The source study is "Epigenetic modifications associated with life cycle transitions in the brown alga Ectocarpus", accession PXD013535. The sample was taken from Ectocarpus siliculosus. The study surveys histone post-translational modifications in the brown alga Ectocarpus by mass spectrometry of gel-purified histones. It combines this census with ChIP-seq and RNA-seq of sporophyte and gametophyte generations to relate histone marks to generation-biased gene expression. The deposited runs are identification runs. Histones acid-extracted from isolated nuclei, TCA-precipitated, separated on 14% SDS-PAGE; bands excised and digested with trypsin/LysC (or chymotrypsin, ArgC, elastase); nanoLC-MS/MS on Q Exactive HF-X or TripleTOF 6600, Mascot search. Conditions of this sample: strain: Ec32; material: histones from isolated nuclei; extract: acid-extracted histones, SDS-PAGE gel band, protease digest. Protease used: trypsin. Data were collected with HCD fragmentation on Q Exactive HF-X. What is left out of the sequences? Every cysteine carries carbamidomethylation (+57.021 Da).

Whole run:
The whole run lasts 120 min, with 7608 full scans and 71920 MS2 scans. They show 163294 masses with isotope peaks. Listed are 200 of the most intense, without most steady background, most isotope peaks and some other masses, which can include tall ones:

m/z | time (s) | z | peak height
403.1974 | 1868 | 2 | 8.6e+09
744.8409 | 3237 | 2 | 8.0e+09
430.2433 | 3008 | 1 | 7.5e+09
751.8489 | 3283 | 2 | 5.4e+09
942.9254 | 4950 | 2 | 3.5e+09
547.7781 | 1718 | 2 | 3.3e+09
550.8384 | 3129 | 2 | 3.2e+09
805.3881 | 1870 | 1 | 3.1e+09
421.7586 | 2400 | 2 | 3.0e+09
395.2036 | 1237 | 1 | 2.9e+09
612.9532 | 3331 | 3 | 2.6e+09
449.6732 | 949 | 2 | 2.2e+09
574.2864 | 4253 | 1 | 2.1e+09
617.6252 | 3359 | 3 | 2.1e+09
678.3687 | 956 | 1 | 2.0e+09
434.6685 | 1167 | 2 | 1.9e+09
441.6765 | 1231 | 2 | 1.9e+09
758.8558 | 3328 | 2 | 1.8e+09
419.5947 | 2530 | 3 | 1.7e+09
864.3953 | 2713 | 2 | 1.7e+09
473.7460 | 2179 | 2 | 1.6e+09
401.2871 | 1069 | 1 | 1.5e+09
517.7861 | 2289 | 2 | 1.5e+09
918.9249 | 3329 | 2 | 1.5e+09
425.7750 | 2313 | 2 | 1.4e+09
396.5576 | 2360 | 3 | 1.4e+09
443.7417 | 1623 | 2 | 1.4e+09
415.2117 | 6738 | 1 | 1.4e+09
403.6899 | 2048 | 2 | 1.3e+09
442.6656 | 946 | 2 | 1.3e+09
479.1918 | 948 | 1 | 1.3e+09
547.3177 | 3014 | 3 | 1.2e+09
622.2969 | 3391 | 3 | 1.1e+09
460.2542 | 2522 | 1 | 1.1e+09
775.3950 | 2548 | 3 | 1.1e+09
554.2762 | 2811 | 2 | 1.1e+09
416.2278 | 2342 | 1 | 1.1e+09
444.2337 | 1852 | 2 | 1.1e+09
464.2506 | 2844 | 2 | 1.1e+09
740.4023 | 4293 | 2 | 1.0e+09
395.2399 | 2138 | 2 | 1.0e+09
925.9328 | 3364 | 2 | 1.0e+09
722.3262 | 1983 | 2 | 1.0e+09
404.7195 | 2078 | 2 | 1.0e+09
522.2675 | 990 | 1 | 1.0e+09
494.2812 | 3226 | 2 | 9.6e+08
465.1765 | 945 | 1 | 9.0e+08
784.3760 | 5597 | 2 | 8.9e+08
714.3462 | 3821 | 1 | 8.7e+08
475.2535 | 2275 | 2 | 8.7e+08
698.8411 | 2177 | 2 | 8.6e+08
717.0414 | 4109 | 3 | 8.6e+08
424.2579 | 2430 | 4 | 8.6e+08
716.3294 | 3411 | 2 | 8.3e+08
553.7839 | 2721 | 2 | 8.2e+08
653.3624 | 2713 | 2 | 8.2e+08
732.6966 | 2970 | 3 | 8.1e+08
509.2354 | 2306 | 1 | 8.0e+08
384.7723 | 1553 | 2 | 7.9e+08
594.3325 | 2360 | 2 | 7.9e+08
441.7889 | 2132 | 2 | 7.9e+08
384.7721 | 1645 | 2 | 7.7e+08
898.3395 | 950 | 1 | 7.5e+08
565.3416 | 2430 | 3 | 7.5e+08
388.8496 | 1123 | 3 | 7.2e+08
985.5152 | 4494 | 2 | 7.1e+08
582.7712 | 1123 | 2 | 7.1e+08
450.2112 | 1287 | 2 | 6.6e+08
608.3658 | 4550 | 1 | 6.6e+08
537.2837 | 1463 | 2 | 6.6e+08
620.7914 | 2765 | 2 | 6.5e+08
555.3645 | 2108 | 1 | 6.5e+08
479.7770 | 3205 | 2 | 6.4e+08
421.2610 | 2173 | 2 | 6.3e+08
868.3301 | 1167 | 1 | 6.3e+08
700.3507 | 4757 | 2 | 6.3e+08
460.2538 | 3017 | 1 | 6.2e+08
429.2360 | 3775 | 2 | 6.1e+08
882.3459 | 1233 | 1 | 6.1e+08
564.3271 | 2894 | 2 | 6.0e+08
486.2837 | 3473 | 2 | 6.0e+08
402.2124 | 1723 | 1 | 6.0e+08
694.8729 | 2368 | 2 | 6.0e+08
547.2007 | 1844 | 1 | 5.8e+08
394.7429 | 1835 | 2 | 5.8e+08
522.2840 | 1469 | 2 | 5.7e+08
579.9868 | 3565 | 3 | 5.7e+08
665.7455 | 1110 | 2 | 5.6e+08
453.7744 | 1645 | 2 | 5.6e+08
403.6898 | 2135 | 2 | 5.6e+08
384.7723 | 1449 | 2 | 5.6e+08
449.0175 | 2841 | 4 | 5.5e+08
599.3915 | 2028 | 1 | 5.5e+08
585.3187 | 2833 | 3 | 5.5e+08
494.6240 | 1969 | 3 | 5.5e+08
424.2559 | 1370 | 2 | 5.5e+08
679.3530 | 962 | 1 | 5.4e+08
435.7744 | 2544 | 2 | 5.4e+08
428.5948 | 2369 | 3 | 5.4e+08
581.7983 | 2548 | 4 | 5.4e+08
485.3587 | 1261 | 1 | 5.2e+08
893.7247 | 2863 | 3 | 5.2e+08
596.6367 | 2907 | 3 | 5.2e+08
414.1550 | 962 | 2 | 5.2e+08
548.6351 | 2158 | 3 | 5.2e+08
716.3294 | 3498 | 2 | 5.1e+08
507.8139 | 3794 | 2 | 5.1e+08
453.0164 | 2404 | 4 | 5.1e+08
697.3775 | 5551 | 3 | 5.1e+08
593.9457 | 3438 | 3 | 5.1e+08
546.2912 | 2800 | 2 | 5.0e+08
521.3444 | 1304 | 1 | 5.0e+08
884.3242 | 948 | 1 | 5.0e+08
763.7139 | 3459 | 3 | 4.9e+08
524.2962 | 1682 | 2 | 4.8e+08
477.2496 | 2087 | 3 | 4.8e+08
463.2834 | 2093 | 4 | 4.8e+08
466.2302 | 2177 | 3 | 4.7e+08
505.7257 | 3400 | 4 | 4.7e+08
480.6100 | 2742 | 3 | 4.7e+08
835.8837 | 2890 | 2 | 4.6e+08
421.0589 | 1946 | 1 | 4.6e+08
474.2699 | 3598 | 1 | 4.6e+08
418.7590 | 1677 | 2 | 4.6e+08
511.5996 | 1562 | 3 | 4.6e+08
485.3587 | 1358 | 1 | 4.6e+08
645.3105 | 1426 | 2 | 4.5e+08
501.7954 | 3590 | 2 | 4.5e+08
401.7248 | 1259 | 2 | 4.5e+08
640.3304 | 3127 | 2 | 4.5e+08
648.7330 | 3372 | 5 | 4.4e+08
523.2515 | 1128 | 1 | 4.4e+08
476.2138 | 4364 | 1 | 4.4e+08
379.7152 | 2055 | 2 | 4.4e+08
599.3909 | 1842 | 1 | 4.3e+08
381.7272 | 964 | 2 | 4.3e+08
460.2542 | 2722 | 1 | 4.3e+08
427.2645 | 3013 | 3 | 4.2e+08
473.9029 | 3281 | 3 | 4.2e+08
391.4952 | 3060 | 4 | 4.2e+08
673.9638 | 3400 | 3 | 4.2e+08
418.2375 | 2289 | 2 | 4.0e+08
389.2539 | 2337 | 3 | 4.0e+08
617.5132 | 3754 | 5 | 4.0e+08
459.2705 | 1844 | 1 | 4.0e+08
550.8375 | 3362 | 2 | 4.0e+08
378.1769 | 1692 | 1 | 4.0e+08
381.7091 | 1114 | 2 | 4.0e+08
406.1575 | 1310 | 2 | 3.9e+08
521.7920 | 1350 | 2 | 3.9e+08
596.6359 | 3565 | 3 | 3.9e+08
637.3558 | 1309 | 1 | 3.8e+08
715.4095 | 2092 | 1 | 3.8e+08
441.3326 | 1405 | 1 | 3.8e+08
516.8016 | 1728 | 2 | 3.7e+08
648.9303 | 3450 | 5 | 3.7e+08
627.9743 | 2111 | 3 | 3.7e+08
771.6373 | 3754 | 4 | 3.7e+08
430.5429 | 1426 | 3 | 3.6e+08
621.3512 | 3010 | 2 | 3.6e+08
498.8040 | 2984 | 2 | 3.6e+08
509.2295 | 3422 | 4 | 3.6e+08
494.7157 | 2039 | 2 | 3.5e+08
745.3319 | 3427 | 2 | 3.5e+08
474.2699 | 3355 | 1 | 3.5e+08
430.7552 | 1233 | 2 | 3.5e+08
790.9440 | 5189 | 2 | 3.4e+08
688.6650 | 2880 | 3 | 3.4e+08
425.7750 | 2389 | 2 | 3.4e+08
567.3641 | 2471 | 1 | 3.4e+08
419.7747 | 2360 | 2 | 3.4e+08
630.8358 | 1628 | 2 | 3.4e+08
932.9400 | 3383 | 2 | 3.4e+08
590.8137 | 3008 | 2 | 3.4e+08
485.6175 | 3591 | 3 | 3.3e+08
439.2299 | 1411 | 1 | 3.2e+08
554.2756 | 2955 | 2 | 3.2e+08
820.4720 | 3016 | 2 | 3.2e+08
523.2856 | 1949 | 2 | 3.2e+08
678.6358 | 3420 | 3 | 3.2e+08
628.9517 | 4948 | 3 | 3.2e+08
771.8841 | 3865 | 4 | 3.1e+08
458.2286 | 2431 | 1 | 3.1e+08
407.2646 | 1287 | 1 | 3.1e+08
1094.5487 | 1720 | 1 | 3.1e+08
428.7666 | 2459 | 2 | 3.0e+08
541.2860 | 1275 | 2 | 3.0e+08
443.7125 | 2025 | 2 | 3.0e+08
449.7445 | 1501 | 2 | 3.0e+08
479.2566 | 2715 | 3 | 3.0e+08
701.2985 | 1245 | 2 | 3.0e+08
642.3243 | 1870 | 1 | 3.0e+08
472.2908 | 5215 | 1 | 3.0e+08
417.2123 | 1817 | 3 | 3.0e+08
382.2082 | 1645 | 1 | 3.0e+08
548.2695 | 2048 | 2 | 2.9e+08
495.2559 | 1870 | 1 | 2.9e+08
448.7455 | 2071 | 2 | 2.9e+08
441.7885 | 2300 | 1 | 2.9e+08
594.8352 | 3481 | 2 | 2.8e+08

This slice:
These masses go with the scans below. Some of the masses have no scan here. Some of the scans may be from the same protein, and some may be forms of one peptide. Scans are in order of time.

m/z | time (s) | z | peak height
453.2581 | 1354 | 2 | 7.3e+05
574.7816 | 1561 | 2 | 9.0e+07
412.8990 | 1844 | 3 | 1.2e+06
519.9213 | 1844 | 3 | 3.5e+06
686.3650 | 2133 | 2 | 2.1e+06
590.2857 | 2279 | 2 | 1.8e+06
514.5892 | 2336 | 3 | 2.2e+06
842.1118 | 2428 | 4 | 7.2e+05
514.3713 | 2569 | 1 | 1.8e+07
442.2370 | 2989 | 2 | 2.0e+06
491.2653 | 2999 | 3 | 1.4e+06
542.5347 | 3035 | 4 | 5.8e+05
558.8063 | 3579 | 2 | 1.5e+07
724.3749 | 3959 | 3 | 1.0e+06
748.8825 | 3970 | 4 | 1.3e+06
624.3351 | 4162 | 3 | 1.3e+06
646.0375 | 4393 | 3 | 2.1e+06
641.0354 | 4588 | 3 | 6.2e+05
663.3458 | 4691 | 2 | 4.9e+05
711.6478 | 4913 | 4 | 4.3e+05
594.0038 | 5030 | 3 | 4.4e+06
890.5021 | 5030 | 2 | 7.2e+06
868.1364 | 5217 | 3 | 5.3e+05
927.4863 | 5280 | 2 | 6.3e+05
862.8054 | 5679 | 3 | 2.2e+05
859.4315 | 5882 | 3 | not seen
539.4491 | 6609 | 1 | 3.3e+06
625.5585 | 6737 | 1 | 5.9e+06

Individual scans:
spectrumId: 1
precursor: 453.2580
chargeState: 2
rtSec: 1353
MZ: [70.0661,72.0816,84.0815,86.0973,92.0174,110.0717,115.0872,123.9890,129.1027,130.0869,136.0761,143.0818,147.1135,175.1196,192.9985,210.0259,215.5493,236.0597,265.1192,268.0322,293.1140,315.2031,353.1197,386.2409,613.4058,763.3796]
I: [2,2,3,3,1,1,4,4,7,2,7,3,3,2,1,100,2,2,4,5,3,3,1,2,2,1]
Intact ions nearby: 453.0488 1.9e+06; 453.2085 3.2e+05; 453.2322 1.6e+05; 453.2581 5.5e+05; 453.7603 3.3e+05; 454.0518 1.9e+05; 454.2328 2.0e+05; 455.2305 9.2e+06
ID: YEVKAPAK - 0.99
Protein: NADH dehydrogenase [ubiquinone] iron-sulfur protein 4, mitochondrial (NDA, D7FUB1)
Assigned peaks: 147.11 [y1], 315.20 [y3], 386.24 [y4], 613.41 [y6], 293.11 [b2], 129.10 [y1-H2O], 130.09 [y1-NH3], 265.12 [a2], 70.07 [imm P], 72.08 [imm V], 84.08 [imm K-NH3], 136.08 [imm Y]

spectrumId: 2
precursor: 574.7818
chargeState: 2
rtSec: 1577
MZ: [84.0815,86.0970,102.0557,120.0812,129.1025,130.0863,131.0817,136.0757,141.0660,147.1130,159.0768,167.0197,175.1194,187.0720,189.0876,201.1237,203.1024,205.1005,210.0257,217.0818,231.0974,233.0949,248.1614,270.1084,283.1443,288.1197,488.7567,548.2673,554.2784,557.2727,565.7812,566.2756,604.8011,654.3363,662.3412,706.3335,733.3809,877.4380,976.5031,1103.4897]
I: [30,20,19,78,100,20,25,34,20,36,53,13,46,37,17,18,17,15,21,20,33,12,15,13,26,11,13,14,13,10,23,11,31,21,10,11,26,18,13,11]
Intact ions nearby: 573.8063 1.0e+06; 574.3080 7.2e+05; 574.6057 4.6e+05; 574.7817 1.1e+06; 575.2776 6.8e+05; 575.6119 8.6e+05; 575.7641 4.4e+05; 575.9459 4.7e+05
ID: SEAQAETSLGR - 0.99
Protein: Adenylate kinase family protein (Esi_0012_0174, D8LDL6)
Assigned peaks: 175.12 [y1], 662.34 [y6], 733.38 [y7], 217.08 [b2], 288.12 [b3], 270.11 [b3-H2O], 189.09 [a2], 565.78 [precursor-H2O 2+], 566.28 [precursor-NH3 2+], 86.10 [imm L/I], 102.06 [imm E]

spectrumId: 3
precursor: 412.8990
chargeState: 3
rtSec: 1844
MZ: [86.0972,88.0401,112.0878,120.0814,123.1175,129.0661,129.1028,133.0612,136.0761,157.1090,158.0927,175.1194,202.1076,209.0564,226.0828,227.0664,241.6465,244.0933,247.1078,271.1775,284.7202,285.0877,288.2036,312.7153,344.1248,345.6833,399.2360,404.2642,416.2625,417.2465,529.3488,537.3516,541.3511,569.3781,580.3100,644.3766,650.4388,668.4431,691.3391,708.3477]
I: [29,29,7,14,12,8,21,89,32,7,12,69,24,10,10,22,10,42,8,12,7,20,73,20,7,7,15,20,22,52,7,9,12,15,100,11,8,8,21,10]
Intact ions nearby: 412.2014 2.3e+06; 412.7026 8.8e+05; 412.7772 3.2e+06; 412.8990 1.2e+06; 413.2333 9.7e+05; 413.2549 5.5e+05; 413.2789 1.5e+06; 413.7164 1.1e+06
ID: GPRPGQDLQLR - 0.99
Protein: Heat shock protein 40 (Hsp, D8LIJ8)
Assigned peaks: 175.12 [y1], 288.20 [y2], 416.26 [y3], 529.35 [y4], 644.38 [y5], 708.35 [b7], 157.11 [y1-H2O], 158.09 [y1-NH3], 271.18 [y2-NH3], 399.24 [y3-NH3], 86.10 [imm L/I], 88.04 [imm D], 112.09 [imm R-NH3]

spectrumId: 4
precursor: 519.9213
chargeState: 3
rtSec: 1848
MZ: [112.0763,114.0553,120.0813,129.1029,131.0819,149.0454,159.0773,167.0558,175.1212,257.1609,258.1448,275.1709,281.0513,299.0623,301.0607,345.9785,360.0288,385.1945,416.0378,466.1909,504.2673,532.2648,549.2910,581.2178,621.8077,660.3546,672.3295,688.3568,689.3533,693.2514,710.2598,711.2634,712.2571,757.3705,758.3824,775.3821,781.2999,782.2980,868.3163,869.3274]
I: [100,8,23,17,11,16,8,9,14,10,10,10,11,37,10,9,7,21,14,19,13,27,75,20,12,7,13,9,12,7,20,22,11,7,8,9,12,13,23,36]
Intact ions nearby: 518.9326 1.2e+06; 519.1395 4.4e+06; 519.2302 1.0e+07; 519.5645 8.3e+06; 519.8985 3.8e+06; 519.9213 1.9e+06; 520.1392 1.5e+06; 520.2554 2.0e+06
ID: [+42.0106]-ATTM[+15.9949]ARPPFHDQK - 0.90
Protein: PH domain-containing protein (Esi_0264_0013, D8LJR4)
Assigned peaks: 275.17 [y2], 621.81 [y10 2+], 672.33 [y11 2+], 114.06 [b1], 129.10 [y1-H2O], 257.16 [y2-H2O], 258.14 [y2-NH3], 120.08 [imm F]

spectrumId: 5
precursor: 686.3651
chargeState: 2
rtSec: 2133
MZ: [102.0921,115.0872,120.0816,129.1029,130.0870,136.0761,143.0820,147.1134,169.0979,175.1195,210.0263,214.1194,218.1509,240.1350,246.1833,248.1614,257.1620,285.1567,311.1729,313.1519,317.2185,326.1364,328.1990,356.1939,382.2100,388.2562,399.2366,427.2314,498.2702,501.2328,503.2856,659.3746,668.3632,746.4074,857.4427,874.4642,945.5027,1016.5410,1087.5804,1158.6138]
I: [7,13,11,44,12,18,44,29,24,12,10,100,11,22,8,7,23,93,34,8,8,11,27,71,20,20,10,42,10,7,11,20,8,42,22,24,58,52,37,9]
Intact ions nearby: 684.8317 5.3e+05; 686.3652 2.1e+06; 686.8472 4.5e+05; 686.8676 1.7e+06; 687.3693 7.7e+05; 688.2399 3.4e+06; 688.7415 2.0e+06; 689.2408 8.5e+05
ID: AAAAAAAQSGVDAAVK - 0.99
Protein: Alanine--tRNA ligase (ALARS, D8LCV6)
Assigned peaks: 147.11 [y1], 246.18 [y2], 317.22 [y3], 388.26 [y4], 503.29 [y5], 659.37 [y7], 746.41 [y8], 874.46 [y9], 945.50 [y10], 1016.54 [y11], 1087.58 [y12], 1158.61 [y13], 143.08 [b2], 214.12 [b3], 285.16 [b4], 356.19 [b5], 427.23 [b6], 498.27 [b7], 129.10 [y1-H2O], 130.09 [y1-NH3], 857.44 [y9-NH3], 115.09 [a2], 257.16 [a4], 328.20 [a5], 399.24 [a6]

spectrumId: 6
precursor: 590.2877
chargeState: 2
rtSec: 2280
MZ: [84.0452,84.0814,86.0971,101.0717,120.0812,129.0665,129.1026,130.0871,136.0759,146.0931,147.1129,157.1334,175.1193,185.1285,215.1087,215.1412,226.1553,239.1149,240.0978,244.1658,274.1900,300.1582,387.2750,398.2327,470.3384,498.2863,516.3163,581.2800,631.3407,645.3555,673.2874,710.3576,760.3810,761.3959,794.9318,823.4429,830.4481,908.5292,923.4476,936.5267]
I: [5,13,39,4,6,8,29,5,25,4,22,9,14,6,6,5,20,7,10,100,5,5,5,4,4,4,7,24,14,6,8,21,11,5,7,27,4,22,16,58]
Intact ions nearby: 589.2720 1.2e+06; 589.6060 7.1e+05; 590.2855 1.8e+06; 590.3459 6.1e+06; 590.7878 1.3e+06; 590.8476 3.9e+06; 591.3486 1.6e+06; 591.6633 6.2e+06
ID: QQYEDEIVR - 0.99
Protein: Transcriptional repressor Tup1 N-terminal domain-containing protein (Esi_0013_0143, D8LEC5)
Assigned peaks: 175.12 [y1], 274.19 [y2], 387.28 [y3], 516.32 [y4], 631.34 [y5], 760.38 [y6], 923.45 [y7], 239.11 [b2-H2O], 240.10 [b2-NH3], 101.07 [a1], 581.28 [precursor-H2O 2+], 84.05 [imm E-H2O], 86.10 [imm L/I], 136.08 [imm Y]
Probable co-eluting peptide: AGVNRPDLLPK (2+, m/z 590.35): 129.07 [b2], 147.11 [y1], 244.17 [y2], 470.34 [y4], 710.36 [b7], 823.44 [b8], 936.53 [b9]

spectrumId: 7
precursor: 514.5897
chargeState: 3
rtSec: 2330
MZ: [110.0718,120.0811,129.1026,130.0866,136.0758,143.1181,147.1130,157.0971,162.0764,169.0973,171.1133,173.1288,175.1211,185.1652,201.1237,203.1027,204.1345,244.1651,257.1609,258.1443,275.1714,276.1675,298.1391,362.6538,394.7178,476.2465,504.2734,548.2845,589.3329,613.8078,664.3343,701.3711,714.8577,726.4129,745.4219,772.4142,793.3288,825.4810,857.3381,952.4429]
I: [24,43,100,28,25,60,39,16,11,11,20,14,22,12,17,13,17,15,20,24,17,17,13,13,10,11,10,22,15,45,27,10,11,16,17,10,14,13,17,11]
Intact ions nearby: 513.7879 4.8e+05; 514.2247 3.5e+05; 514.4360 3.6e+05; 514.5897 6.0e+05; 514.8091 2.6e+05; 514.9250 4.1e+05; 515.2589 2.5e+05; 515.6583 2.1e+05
Relative to scan 4, the neutral mass is about 15.99 Da lighter. Shared peaks include that scan's y2. Moved by the same mass, divided by the ion's charge: scan 4's y10 2+ to 613.81, y11 2+ to 664.33.
ID: [+42.0106]-ATTMARPPFHDQK - 0.99
Protein: PH domain-containing protein (Esi_0264_0013, D8LJR4)
Assigned peaks: 147.11 [y1], 275.17 [y2], 548.28 [y9 2+], 613.81 [y10 2+], 664.33 [y11 2+], 714.86 [y12 2+], 129.10 [y1-H2O], 130.09 [y1-NH3], 257.16 [y2-H2O], 258.14 [y2-NH3], 298.14 [b3-H2O], 110.07 [imm H], 120.08 [imm F]

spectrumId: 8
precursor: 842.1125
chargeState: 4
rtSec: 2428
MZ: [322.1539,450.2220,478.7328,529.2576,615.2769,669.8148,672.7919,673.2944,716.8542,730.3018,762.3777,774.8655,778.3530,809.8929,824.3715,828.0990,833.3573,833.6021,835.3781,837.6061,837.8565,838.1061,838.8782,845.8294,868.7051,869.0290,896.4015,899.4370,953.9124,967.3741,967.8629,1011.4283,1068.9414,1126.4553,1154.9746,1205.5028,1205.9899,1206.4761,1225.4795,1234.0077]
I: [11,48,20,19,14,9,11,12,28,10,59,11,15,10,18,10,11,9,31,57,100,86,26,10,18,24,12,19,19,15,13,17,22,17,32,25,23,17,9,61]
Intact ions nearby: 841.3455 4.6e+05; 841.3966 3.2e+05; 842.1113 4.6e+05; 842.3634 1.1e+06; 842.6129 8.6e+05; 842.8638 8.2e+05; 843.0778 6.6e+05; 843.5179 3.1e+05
ID: RLYEAEHGTGDDDDDEDEEEGRESISQIR - 0.90
Protein: 2-C-methyl-D-erythritol 4-phosphate cytidylyltransferase, chloroplastic (CMS, D7G3Q7)
Assigned peaks: 716.85 [y12 2+], 838.88 [y14 2+], 896.40 [y15 2+], 953.91 [y16 2+], 1011.43 [y17 2+], 1068.94 [y18 2+], 1126.46 [y19 2+], 1154.97 [y20 2+], 1205.50 [y21 2+], 1234.01 [y22 2+], 868.71 [y23 3+], 762.38 [b6], 899.44 [b7], 450.22 [b7 2+], 478.73 [b8 2+], 529.26 [b9 2+], 615.28 [b11 2+], 672.79 [b12 2+], 730.30 [b13 2+], 967.37 [b17 2+], 1225.48 [y22-NH3 2+], 837.61 [precursor-H2O 4+], 837.86 [precursor-NH3 4+], 673.29 [b12 2+ isotope], 838.11 [precursor-NH3 4+ isotope]

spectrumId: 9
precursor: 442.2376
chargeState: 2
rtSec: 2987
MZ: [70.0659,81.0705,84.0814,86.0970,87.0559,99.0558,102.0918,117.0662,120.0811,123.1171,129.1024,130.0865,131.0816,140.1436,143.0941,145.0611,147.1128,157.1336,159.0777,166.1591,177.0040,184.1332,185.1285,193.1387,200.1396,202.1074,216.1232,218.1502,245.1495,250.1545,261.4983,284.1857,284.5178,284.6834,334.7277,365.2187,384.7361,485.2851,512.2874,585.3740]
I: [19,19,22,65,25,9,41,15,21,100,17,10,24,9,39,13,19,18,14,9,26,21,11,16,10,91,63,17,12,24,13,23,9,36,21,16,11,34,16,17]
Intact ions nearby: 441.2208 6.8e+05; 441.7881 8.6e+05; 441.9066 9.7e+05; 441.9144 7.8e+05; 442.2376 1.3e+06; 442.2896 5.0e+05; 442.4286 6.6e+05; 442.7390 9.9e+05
ID: GSNLFFAK - 0.99
Protein: PH domain-containing protein (Esi_0264_0013, D8LJR4)
Assigned peaks: 147.11 [y1], 218.15 [y2], 365.22 [y3], 512.29 [y4], 145.06 [b2], 129.10 [y1-H2O], 130.09 [y1-NH3], 200.14 [y2-H2O], 117.07 [a2], 84.08 [imm K-NH3], 86.10 [imm L/I], 87.06 [imm N], 120.08 [imm F]

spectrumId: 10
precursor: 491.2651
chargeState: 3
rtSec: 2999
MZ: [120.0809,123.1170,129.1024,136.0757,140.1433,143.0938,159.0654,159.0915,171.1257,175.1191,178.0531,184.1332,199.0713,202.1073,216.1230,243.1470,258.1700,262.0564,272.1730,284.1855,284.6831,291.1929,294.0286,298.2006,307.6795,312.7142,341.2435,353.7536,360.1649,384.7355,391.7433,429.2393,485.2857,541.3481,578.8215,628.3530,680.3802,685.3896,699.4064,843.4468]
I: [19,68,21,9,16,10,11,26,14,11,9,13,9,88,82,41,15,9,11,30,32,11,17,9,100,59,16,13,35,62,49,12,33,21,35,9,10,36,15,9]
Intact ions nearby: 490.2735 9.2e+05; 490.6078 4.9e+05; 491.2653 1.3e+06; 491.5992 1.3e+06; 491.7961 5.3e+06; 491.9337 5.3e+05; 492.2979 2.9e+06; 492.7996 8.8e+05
ID: ESVWLKDWRPR - 0.99
Protein: PH domain-containing protein (Esi_0264_0013, D8LJR4)
Assigned peaks: 175.12 [y1], 272.17 [y2], 307.68 [y4 2+], 429.24 [y6 2+], 578.82 [y8 2+], 628.35 [y9 2+], 199.07 [b2-H2O], 159.09 [imm W]

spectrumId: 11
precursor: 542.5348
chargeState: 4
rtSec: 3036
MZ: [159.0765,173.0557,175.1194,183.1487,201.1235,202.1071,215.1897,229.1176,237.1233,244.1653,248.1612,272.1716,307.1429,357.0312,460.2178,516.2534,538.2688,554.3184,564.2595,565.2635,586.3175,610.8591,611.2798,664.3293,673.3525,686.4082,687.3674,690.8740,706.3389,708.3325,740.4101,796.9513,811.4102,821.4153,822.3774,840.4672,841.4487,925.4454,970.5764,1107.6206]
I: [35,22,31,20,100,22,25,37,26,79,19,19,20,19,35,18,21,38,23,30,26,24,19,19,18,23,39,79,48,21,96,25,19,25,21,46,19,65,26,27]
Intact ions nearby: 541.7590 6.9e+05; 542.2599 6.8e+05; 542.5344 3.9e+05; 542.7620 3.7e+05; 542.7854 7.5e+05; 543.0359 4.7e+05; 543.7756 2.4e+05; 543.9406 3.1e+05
ID: VEDGSSLVCIHDAARPLVTK - 0.90
Protein: 2-C-methyl-D-erythritol 4-phosphate cytidylyltransferase, chloroplastic (CMS, D7G3Q7)
Assigned peaks: 248.16 [y2], 970.58 [y9], 1107.62 [y10], 554.32 [y10 2+], 610.86 [y11 2+], 690.87 [y12 2+], 740.41 [y13 2+], 796.95 [y14 2+], 840.47 [y15 2+], 229.12 [b2], 201.12 [a2], 173.06 [int DG]

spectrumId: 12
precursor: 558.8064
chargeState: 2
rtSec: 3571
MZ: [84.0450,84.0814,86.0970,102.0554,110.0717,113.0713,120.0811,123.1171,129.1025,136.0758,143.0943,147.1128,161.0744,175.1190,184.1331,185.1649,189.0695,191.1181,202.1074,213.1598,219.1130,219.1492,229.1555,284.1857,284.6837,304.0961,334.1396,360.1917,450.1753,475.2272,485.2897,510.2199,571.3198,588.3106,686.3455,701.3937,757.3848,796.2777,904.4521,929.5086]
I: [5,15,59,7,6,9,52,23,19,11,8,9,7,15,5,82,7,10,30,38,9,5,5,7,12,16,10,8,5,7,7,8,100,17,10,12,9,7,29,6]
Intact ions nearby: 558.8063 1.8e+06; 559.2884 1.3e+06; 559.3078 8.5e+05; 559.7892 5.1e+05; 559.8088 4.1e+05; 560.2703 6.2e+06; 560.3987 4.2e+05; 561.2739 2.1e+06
ID: LVFADPGLER - 0.99
Protein: 2-C-methyl-D-erythritol 4-phosphate cytidylyltransferase, chloroplastic (CMS, D7G3Q7)
Assigned peaks: 175.12 [y1], 571.32 [y5], 686.35 [y6], 757.38 [y7], 904.45 [y8], 213.16 [b2], 185.16 [a2], 191.12 [int FA-CO], 219.11 [int FA], 334.14 [int FAD], 84.05 [imm E-H2O], 86.10 [imm L/I], 102.06 [imm E], 120.08 [imm F]

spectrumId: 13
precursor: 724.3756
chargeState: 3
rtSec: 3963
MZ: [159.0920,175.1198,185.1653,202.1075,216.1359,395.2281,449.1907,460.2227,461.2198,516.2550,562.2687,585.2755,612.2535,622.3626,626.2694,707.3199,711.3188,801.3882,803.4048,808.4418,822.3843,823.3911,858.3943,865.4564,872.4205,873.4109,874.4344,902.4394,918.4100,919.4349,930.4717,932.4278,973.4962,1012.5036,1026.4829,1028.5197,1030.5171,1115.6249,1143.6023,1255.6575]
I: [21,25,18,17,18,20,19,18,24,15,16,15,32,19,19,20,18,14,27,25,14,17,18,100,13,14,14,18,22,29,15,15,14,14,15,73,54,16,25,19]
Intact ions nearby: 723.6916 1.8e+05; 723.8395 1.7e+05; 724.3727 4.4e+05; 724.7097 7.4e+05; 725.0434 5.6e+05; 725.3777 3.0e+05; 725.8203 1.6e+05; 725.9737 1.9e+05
ID: SKPATTTGTAGGLYGWNLTFK - 0.90
Protein: NADH dehydrogenase [ubiquinone] iron-sulfur protein 4, mitochondrial (NDA, D7FUB1)
Assigned peaks: 395.23 [y3], 622.36 [y5], 808.44 [y6], 865.46 [y7], 1028.52 [y8], 1255.66 [y11], 216.14 [b2], 973.50 [b11], 1030.52 [b12], 1143.60 [b13], 1012.50 [b12-H2O], 823.39 [b17-H2O 2+], 930.47 [b19-H2O 2+], 159.09 [imm W]

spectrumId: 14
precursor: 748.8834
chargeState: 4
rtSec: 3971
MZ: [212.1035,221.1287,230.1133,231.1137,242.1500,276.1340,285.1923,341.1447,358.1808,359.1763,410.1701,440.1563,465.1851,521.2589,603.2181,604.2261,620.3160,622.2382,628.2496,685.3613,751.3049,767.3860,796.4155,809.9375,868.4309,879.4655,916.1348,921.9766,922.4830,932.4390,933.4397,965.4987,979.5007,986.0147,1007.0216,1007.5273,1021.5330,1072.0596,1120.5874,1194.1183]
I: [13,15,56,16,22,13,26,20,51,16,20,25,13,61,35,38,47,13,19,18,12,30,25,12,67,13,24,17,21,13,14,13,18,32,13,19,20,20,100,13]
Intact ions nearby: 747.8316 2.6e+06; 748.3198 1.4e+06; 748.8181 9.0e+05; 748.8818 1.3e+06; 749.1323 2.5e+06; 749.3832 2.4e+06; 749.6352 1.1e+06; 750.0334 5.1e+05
ID: TQQFTFPTAGASHYERPLNFVGTAPVR - 0.90
Protein: NADH dehydrogenase [ubiquinone] iron-sulfur protein 4, mitochondrial (NDA, D7FUB1)
Assigned peaks: 809.94 [y14 2+], 921.98 [y16 2+], 986.01 [y18 2+], 1021.53 [y19 2+], 1072.06 [y20 2+], 1120.59 [y21 2+], 1194.12 [y22 2+], 796.42 [y22 3+], 230.11 [b2], 212.10 [b2-H2O], 341.14 [b3-NH3], 933.44 [b8-H2O], 922.48 [y16 2+ isotope]

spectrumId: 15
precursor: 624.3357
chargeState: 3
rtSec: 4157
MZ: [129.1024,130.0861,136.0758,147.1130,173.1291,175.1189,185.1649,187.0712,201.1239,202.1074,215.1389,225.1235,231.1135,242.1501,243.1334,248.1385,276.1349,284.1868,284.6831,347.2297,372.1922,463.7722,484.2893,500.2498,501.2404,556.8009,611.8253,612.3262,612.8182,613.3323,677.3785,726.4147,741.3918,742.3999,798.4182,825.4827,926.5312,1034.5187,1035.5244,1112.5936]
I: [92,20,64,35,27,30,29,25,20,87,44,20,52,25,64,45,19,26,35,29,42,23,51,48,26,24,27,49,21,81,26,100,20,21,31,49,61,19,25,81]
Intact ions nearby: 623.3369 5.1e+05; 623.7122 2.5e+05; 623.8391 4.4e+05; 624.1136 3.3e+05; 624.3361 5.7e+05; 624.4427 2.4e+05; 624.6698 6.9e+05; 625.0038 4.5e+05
ID: QFLELQGETVLEHSLK - 0.99
Protein: 2-C-methyl-D-erythritol 4-phosphate cytidylyltransferase, chloroplastic (CMS, D7G3Q7)
Assigned peaks: 147.11 [y1], 347.23 [y3], 484.29 [y4], 613.33 [y5], 726.41 [y6], 825.48 [y7], 926.53 [y8], 463.77 [y8 2+], 1112.59 [y10], 556.80 [y10 2+], 677.38 [y12 2+], 276.13 [b2], 129.10 [y1-H2O], 130.09 [y1-NH3], 611.83 [y11-H2O 2+], 372.19 [b3-NH3], 500.25 [b4-H2O], 501.24 [b4-NH3], 741.39 [b6-H2O], 798.42 [b7-H2O], 248.14 [a2], 173.13 [int TV-CO], 187.07 [int GE], 201.12 [int TV], 215.14 [int LE-CO], 225.12 [int LE-H2O], 242.15 [int LQ], 243.13 [int LE]

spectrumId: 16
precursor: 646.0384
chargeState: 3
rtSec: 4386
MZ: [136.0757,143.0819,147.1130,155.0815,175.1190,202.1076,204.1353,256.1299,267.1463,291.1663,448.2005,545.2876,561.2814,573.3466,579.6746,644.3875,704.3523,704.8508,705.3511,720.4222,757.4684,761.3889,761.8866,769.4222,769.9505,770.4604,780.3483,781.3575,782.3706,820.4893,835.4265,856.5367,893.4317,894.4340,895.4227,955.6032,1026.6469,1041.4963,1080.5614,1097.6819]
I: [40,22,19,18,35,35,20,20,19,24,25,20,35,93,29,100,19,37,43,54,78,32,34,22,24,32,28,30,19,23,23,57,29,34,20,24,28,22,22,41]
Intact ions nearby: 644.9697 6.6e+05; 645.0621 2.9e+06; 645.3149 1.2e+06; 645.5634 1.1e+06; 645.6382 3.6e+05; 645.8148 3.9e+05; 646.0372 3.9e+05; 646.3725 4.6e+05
ID: AAGPTVENVAAVVLAGGVGKR - 0.99
Protein: 2-C-methyl-D-erythritol 4-phosphate cytidylyltransferase, chloroplastic (CMS, D7G3Q7)
Assigned peaks: 175.12 [y1], 573.35 [y6], 644.39 [y7], 757.47 [y8], 856.54 [y9], 955.60 [y10], 1026.65 [y11], 1097.68 [y12], 720.42 [y15 2+], 769.95 [y16 2+], 820.49 [y17 2+], 579.67 [y18 3+], 143.08 [b2], 1080.56 [b12], 893.43 [b10-NH3], 155.08 [int GP], 256.13 [int GPT]

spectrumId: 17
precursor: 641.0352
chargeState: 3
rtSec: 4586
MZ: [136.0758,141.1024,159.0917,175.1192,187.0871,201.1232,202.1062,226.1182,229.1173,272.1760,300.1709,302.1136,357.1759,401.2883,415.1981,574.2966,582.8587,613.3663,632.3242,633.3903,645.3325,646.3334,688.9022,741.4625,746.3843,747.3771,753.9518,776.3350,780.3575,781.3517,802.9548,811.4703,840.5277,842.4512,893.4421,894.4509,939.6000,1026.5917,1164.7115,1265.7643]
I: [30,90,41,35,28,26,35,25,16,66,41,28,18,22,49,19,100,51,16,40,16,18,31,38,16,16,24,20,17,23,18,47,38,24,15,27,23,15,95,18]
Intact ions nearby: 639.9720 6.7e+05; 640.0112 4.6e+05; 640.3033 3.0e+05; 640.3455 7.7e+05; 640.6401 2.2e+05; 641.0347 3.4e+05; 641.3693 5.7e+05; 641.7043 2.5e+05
ID: LWDIQTPQVVKPDLLR - 0.99
Protein: 2-C-methyl-D-erythritol 4-phosphate cytidylyltransferase, chloroplastic (CMS, D7G3Q7)
Assigned peaks: 175.12 [y1], 401.29 [y3], 613.37 [y5], 741.46 [y6], 840.53 [y7], 939.60 [y8], 1164.71 [y10], 582.86 [y10 2+], 1265.76 [y11], 753.95 [y13 2+], 811.47 [y14 2+], 300.17 [b2], 415.20 [b3], 688.90 [y12-NH3 2+], 802.95 [y14-NH3 2+], 272.18 [a2], 201.12 [int DI-CO], 226.12 [int PQ], 229.12 [int DI], 302.11 [int WD], 357.18 [int DIQ], 159.09 [imm W]

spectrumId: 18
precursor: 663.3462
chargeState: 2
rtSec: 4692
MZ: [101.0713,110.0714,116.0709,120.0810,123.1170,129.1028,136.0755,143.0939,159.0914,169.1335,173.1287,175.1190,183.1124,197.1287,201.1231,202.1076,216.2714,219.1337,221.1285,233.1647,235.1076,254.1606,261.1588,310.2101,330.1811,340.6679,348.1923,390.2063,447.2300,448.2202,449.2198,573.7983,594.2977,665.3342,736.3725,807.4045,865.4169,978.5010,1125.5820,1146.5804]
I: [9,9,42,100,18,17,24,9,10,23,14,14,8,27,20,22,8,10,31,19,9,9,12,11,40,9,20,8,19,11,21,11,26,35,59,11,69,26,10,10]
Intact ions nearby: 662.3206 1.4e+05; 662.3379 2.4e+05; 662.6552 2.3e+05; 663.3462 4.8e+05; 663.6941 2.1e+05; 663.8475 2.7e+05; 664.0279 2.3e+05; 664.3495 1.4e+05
ID: LSFLEAAFGTNR - 0.99
Protein: Heat shock protein 40 (Hsp, D8LIJ8)
Assigned peaks: 175.12 [y1], 390.21 [y3], 447.23 [y4], 594.30 [y5], 665.33 [y6], 736.37 [y7], 865.42 [y8], 978.50 [y9], 201.12 [b2], 348.19 [b3], 183.11 [b2-H2O], 330.18 [b3-H2O], 173.13 [a2], 233.16 [int FL-CO], 235.11 [int SF], 261.16 [int FL], 120.08 [imm F]

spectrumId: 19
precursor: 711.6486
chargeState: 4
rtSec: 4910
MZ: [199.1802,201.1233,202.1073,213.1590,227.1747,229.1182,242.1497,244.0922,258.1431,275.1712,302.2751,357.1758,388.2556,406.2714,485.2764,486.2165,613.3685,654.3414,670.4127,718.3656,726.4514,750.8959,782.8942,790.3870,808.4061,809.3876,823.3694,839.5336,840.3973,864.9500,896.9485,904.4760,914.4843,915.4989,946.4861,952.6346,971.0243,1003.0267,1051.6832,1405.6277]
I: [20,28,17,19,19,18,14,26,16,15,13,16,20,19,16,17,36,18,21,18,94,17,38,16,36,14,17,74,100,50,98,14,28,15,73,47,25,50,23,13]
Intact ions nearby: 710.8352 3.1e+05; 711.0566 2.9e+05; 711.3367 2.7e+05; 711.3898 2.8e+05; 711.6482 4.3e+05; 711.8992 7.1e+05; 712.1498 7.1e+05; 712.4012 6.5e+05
ID: LKGVSQLILVLDEQYRPM[+15.9949]LQDLQK - 0.90
Protein: 2-C-methyl-D-erythritol 4-phosphate cytidylyltransferase, chloroplastic (CMS, D7G3Q7)
Assigned peaks: 275.17 [y2], 388.26 [y3], 654.34 [y10 2+], 718.37 [y11 2+], 782.89 [y12 2+], 840.40 [y13 2+], 896.95 [y14 2+], 946.49 [y15 2+], 1003.03 [y16 2+], 613.37 [b6], 726.45 [b7], 839.53 [b8], 1051.68 [b10], 258.14 [y2-NH3], 485.28 [y4-H2O], 750.90 [y12-CH4SO 2+], 808.41 [y13-CH4SO 2+], 864.95 [y14-CH4SO 2+], 914.48 [y15-CH4SO 2+], 971.02 [y16-CH4SO 2+], 199.18 [int LI-CO], 201.12 [int LD-CO], 213.16 [int LV], 227.17 [int LI], 229.12 [int LD], 242.15 [int QL], 244.09 [int QD], 357.18 [int LQD], 486.22 [int LDEQ]

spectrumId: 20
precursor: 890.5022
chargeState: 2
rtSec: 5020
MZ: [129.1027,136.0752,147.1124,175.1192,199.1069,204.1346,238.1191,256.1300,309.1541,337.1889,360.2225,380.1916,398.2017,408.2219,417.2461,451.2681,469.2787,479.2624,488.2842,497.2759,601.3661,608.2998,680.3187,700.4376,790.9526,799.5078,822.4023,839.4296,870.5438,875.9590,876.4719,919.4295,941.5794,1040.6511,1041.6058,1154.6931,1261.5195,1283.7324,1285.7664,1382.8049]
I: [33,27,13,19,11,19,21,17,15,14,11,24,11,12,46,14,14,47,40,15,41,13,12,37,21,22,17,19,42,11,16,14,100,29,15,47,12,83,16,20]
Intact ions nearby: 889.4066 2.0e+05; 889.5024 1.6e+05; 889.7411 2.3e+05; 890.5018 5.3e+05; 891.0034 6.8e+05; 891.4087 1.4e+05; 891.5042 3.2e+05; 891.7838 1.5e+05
Relative to scan 16, the neutral mass is about 156.10 Da lighter. Shifted by that mass: that scan's y6 to 417.25 (y5 here), y7 to 488.28 (y6 here), y8 to 601.37 (y7 here), y9 to 700.44 (y8 here), y10 to 799.51 (y9 here).
ID: AAGPTVENVAAVVLAGGVGK - 0.99
Protein: 2-C-methyl-D-erythritol 4-phosphate cytidylyltransferase, chloroplastic (CMS, D7G3Q7)
Assigned peaks: 147.11 [y1], 204.13 [y2], 360.22 [y4], 417.25 [y5], 488.28 [y6], 601.37 [y7], 700.44 [y8], 799.51 [y9], 870.54 [y10], 941.58 [y11], 1040.65 [y12], 1154.69 [y13], 1283.73 [y14], 1382.80 [y15], 790.95 [y17 2+], 398.20 [b5], 497.28 [b6], 839.43 [b9], 129.10 [y1-H2O], 380.19 [b5-H2O], 479.26 [b6-H2O], 608.30 [b7-H2O], 822.40 [b9-NH3], 469.28 [a6], 199.11 [int PT], 238.12 [int GPT-H2O], 256.13 [int GPT]

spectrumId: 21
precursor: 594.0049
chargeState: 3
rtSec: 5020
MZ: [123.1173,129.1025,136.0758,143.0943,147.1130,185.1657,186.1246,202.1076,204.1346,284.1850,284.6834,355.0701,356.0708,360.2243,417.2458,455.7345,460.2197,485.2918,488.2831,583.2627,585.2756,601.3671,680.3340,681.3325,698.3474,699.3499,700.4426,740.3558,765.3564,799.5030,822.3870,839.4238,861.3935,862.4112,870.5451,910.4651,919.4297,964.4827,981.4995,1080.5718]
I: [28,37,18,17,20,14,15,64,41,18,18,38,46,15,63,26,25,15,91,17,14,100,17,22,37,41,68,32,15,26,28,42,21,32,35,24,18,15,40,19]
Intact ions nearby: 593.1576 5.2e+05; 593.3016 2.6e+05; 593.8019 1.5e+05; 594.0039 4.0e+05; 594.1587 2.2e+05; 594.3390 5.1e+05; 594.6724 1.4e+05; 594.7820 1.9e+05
Same neutral mass as scan 20, at another charge and at about the same time. Shared peaks include scan 20's y2, y4, y5, y6, y7, y8, y9 and y10.
ID: AAGPTVENVAAVVLAGGVGK - 0.99
Protein: 2-C-methyl-D-erythritol 4-phosphate cytidylyltransferase, chloroplastic (CMS, D7G3Q7)
Assigned peaks: 147.11 [y1], 204.13 [y2], 360.22 [y4], 417.25 [y5], 488.28 [y6], 601.37 [y7], 700.44 [y8], 799.50 [y9], 870.55 [y10], 740.36 [b8], 839.42 [b9], 910.47 [b10], 981.50 [b11], 1080.57 [b12], 129.10 [y1-H2O], 186.12 [y2-H2O], 964.48 [b11-NH3]

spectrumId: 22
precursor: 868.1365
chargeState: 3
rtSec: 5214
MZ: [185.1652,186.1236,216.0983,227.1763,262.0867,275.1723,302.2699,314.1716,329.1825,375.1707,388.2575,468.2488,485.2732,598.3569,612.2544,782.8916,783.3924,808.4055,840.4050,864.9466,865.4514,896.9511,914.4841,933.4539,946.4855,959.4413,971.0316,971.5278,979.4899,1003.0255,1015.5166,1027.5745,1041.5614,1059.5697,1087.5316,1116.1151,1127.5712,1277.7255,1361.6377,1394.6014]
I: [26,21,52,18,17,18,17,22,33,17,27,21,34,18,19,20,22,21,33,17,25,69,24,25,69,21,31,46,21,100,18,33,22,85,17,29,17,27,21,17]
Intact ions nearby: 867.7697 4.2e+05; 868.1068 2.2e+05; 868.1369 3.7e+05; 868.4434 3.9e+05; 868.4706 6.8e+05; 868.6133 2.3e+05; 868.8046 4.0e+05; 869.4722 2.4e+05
Compared with scan 19, this peptide measures about 241.18 Da lighter. The peaks in common include that scan's y2, y3, y12 2+, y13 2+, y14 2+, y15 2+ and y16 2+. Moved by the same mass: that scan's b7 to 485.27 (b5 here), b8 to 598.36 (b6 here).
ID: GVSQLILVLDEQYRPM[+15.9949]LQDLQK - 0.90
Protein: 2-C-methyl-D-erythritol 4-phosphate cytidylyltransferase, chloroplastic (CMS, D7G3Q7)
Assigned peaks: 275.17 [y2], 388.26 [y3], 782.89 [y12 2+], 840.41 [y13 2+], 896.95 [y14 2+], 946.49 [y15 2+], 1003.03 [y16 2+], 1059.57 [y17 2+], 1116.12 [y18 2+], 485.27 [b5], 598.36 [b6], 808.41 [y13-CH4SO 2+], 864.95 [y14-CH4SO 2+], 914.48 [y15-CH4SO 2+], 971.03 [y16-CH4SO 2+], 1027.57 [y17-CH4SO 2+], 468.25 [b5-NH3], 1041.56 [b18-H2O 2+], 216.10 [int SQ], 227.18 [int LI], 329.18 [int SQL], 783.39 [y12 2+ isotope], 865.45 [y14-CH4SO 2+ isotope], 971.53 [y16-CH4SO 2+ isotope]

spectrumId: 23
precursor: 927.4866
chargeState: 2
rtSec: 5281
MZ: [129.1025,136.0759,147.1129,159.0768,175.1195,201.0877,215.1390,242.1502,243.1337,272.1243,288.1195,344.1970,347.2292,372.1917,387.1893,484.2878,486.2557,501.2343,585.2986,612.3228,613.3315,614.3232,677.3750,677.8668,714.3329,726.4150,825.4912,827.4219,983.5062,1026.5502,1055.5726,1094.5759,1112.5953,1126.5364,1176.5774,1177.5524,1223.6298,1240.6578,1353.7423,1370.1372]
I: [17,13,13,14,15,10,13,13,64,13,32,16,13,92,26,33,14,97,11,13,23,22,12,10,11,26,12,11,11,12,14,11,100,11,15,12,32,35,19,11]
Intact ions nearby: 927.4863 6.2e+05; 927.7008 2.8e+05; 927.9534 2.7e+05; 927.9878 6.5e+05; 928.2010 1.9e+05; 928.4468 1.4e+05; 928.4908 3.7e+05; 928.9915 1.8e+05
Against scan 15, the neutral mass is about 17.03 Da lighter. The peaks in common include that scan's y1, y3, y4, y5, y6, y7, y10 and y12 2+.
ID: [-17.0265]-QFLELQGETVLEHSLK - 0.99
Protein: 2-C-methyl-D-erythritol 4-phosphate cytidylyltransferase, chloroplastic (CMS, D7G3Q7)
Assigned peaks: 147.11 [y1], 347.23 [y3], 484.29 [y4], 613.33 [y5], 726.42 [y6], 825.49 [y7], 1055.57 [y9], 1112.60 [y10], 1240.66 [y11], 1353.74 [y12], 677.38 [y12 2+], 372.19 [b3], 501.23 [b4], 614.32 [b5], 129.10 [y1-H2O], 1094.58 [y10-H2O], 612.32 [y11-NH3 2+], 1223.63 [b11-H2O], 344.20 [a3], 215.14 [int LE-CO], 242.15 [int LQ], 243.13 [int LE], 288.12 [int GET], 387.19 [int GETV]

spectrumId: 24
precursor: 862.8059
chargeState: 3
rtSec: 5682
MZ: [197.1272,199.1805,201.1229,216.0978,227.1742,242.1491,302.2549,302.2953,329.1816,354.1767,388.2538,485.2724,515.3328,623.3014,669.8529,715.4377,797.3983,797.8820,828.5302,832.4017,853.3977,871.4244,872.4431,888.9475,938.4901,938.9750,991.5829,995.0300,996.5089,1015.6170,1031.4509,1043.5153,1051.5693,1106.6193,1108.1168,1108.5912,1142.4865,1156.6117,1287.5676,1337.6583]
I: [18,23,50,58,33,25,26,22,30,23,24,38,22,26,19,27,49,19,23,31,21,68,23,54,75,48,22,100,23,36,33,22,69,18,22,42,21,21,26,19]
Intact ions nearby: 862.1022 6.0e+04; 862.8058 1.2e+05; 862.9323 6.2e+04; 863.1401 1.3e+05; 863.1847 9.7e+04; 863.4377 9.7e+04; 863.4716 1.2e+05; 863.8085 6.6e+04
Compared with scan 22, this peptide measures about 15.99 Da lighter. The peaks in common include that scan's b5 and y3. Moved by the same mass, divided by the ion's charge: scan 22's y13 2+ to 832.40, y14 2+ to 888.95, y15 2+ to 938.49, y16 2+ to 995.03, y17 2+ to 1051.57.
ID: GVSQLILVLDEQYRPMLQDLQK - 0.90
Protein: 2-C-methyl-D-erythritol 4-phosphate cytidylyltransferase, chloroplastic (CMS, D7G3Q7)
Assigned peaks: 388.25 [y3], 832.40 [y13 2+], 888.95 [y14 2+], 938.49 [y15 2+], 995.03 [y16 2+], 1051.57 [y17 2+], 1108.12 [y18 2+], 485.27 [b5], 1156.61 [b20 2+], 354.18 [b4-H2O], 329.18 [int SQL]

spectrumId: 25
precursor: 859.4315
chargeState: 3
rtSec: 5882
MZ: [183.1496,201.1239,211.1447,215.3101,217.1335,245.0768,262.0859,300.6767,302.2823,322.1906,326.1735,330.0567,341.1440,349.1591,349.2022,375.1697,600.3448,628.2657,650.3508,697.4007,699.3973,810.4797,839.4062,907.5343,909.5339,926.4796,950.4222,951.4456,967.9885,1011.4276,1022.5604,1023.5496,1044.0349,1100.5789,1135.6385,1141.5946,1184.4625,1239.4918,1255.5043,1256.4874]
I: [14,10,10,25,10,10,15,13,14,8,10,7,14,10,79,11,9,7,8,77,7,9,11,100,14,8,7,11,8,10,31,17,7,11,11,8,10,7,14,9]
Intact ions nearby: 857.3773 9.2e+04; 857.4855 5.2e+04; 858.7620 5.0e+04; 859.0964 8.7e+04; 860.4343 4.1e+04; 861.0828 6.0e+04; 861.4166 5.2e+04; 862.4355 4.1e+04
ID: DEPFPENPEEALALDPLPPTVAGR picked at isotope +2 - 0.90
Protein: NADH dehydrogenase [ubiquinone] iron-sulfur protein 4, mitochondrial (NDA, D7FUB1)
Assigned peaks: 600.34 [y6], 300.68 [y6 2+], 697.40 [y7], 349.20 [y7 2+], 810.48 [y8], 907.53 [y9], 1022.56 [y10], 1135.64 [y11], 245.08 [b2], 1184.46 [b10], 1255.50 [b11], 183.15 [int PL-CO], 201.12 [int TV], 211.14 [int PL], 341.14 [int PEN]

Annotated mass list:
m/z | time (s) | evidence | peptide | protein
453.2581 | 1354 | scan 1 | YEVKAPAK | NDA
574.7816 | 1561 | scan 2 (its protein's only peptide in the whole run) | SEAQAETSLGR | Adenylate kinase family protein (D8LDL6) (rests on one peptide)
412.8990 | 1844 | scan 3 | GPRPGQDLQLR | Hsp
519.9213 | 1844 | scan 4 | [+42.0106]-ATTM[+15.9949]ARPPFHDQK | PH domain-containing protein (D8LJR4)
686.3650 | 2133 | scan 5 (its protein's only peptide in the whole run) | AAAAAAAQSGVDAAVK | ALARS (rests on one peptide)
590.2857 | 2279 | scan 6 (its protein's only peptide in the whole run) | QQYEDEIVR | Transcriptional repressor Tup1 N-terminal domain-containing protein (D8LEC5) (rests on one peptide)
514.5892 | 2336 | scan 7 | [+42.0106]-ATTMARPPFHDQK | PH domain-containing protein (D8LJR4)
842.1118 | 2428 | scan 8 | RLYEAEHGTGDDDDDEDEEEGRESISQIR | CMS
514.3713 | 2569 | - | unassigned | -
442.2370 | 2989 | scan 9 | GSNLFFAK | PH domain-containing protein (D8LJR4)
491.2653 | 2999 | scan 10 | ESVWLKDWRPR | PH domain-containing protein (D8LJR4)
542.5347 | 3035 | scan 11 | VEDGSSLVCIHDAARPLVTK | CMS
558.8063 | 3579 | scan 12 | LVFADPGLER | CMS
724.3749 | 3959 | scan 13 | SKPATTTGTAGGLYGWNLTFK | NDA
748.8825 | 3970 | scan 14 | TQQFTFPTAGASHYERPLNFVGTAPVR | NDA
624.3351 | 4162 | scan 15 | QFLELQGETVLEHSLK | CMS
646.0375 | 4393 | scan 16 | AAGPTVENVAAVVLAGGVGKR | CMS
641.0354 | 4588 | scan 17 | LWDIQTPQVVKPDLLR | CMS
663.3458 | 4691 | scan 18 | LSFLEAAFGTNR | Hsp
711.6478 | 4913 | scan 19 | LKGVSQLILVLDEQYRPM[+15.9949]LQDLQK | CMS
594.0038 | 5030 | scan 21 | AAGPTVENVAAVVLAGGVGK | CMS
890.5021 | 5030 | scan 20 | AAGPTVENVAAVVLAGGVGK | CMS
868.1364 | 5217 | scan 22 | GVSQLILVLDEQYRPM[+15.9949]LQDLQK | CMS
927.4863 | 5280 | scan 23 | [-17.0265]-QFLELQGETVLEHSLK | CMS
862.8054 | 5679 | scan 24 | GVSQLILVLDEQYRPMLQDLQK | CMS
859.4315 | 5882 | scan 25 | DEPFPENPEEALALDPLPPTVAGR picked at isotope +2 | NDA
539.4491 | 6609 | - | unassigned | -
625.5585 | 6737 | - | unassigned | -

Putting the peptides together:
- Scans 1, 13, 14 and 25: 4 peptides of NADH dehydrogenase [ubiquinone] iron-sulfur protein 4, mitochondrial (NDA, D7FUB1). These scans cover residues 76-99, 107-127, 170-177 and 207-233 of its 241 residues.
- Scans 3 and 18: 2 peptides of Heat shock protein 40 (Hsp, D8LIJ8). These scans cover residues 239-249 and 252-263 of its 502 residues.
- Scans 4, 7, 9 and 10: 3 peptides of PH domain-containing protein (Esi_0264_0013, D8LJR4). These scans cover residues 2-14, 33-43 and 49-56 of its 142 residues.
- Scans 8, 11, 12, 15, 16, 17, 19, 20, 21, 22, 23 and 24: 9 peptides of 2-C-methyl-D-erythritol 4-phosphate cytidylyltransferase, chloroplastic (CMS, D7G3Q7). These scans cover residues 51-71, 79-94, 99-122, 127-136, 147-166, 210-225 and 281-309 of its 366 residues.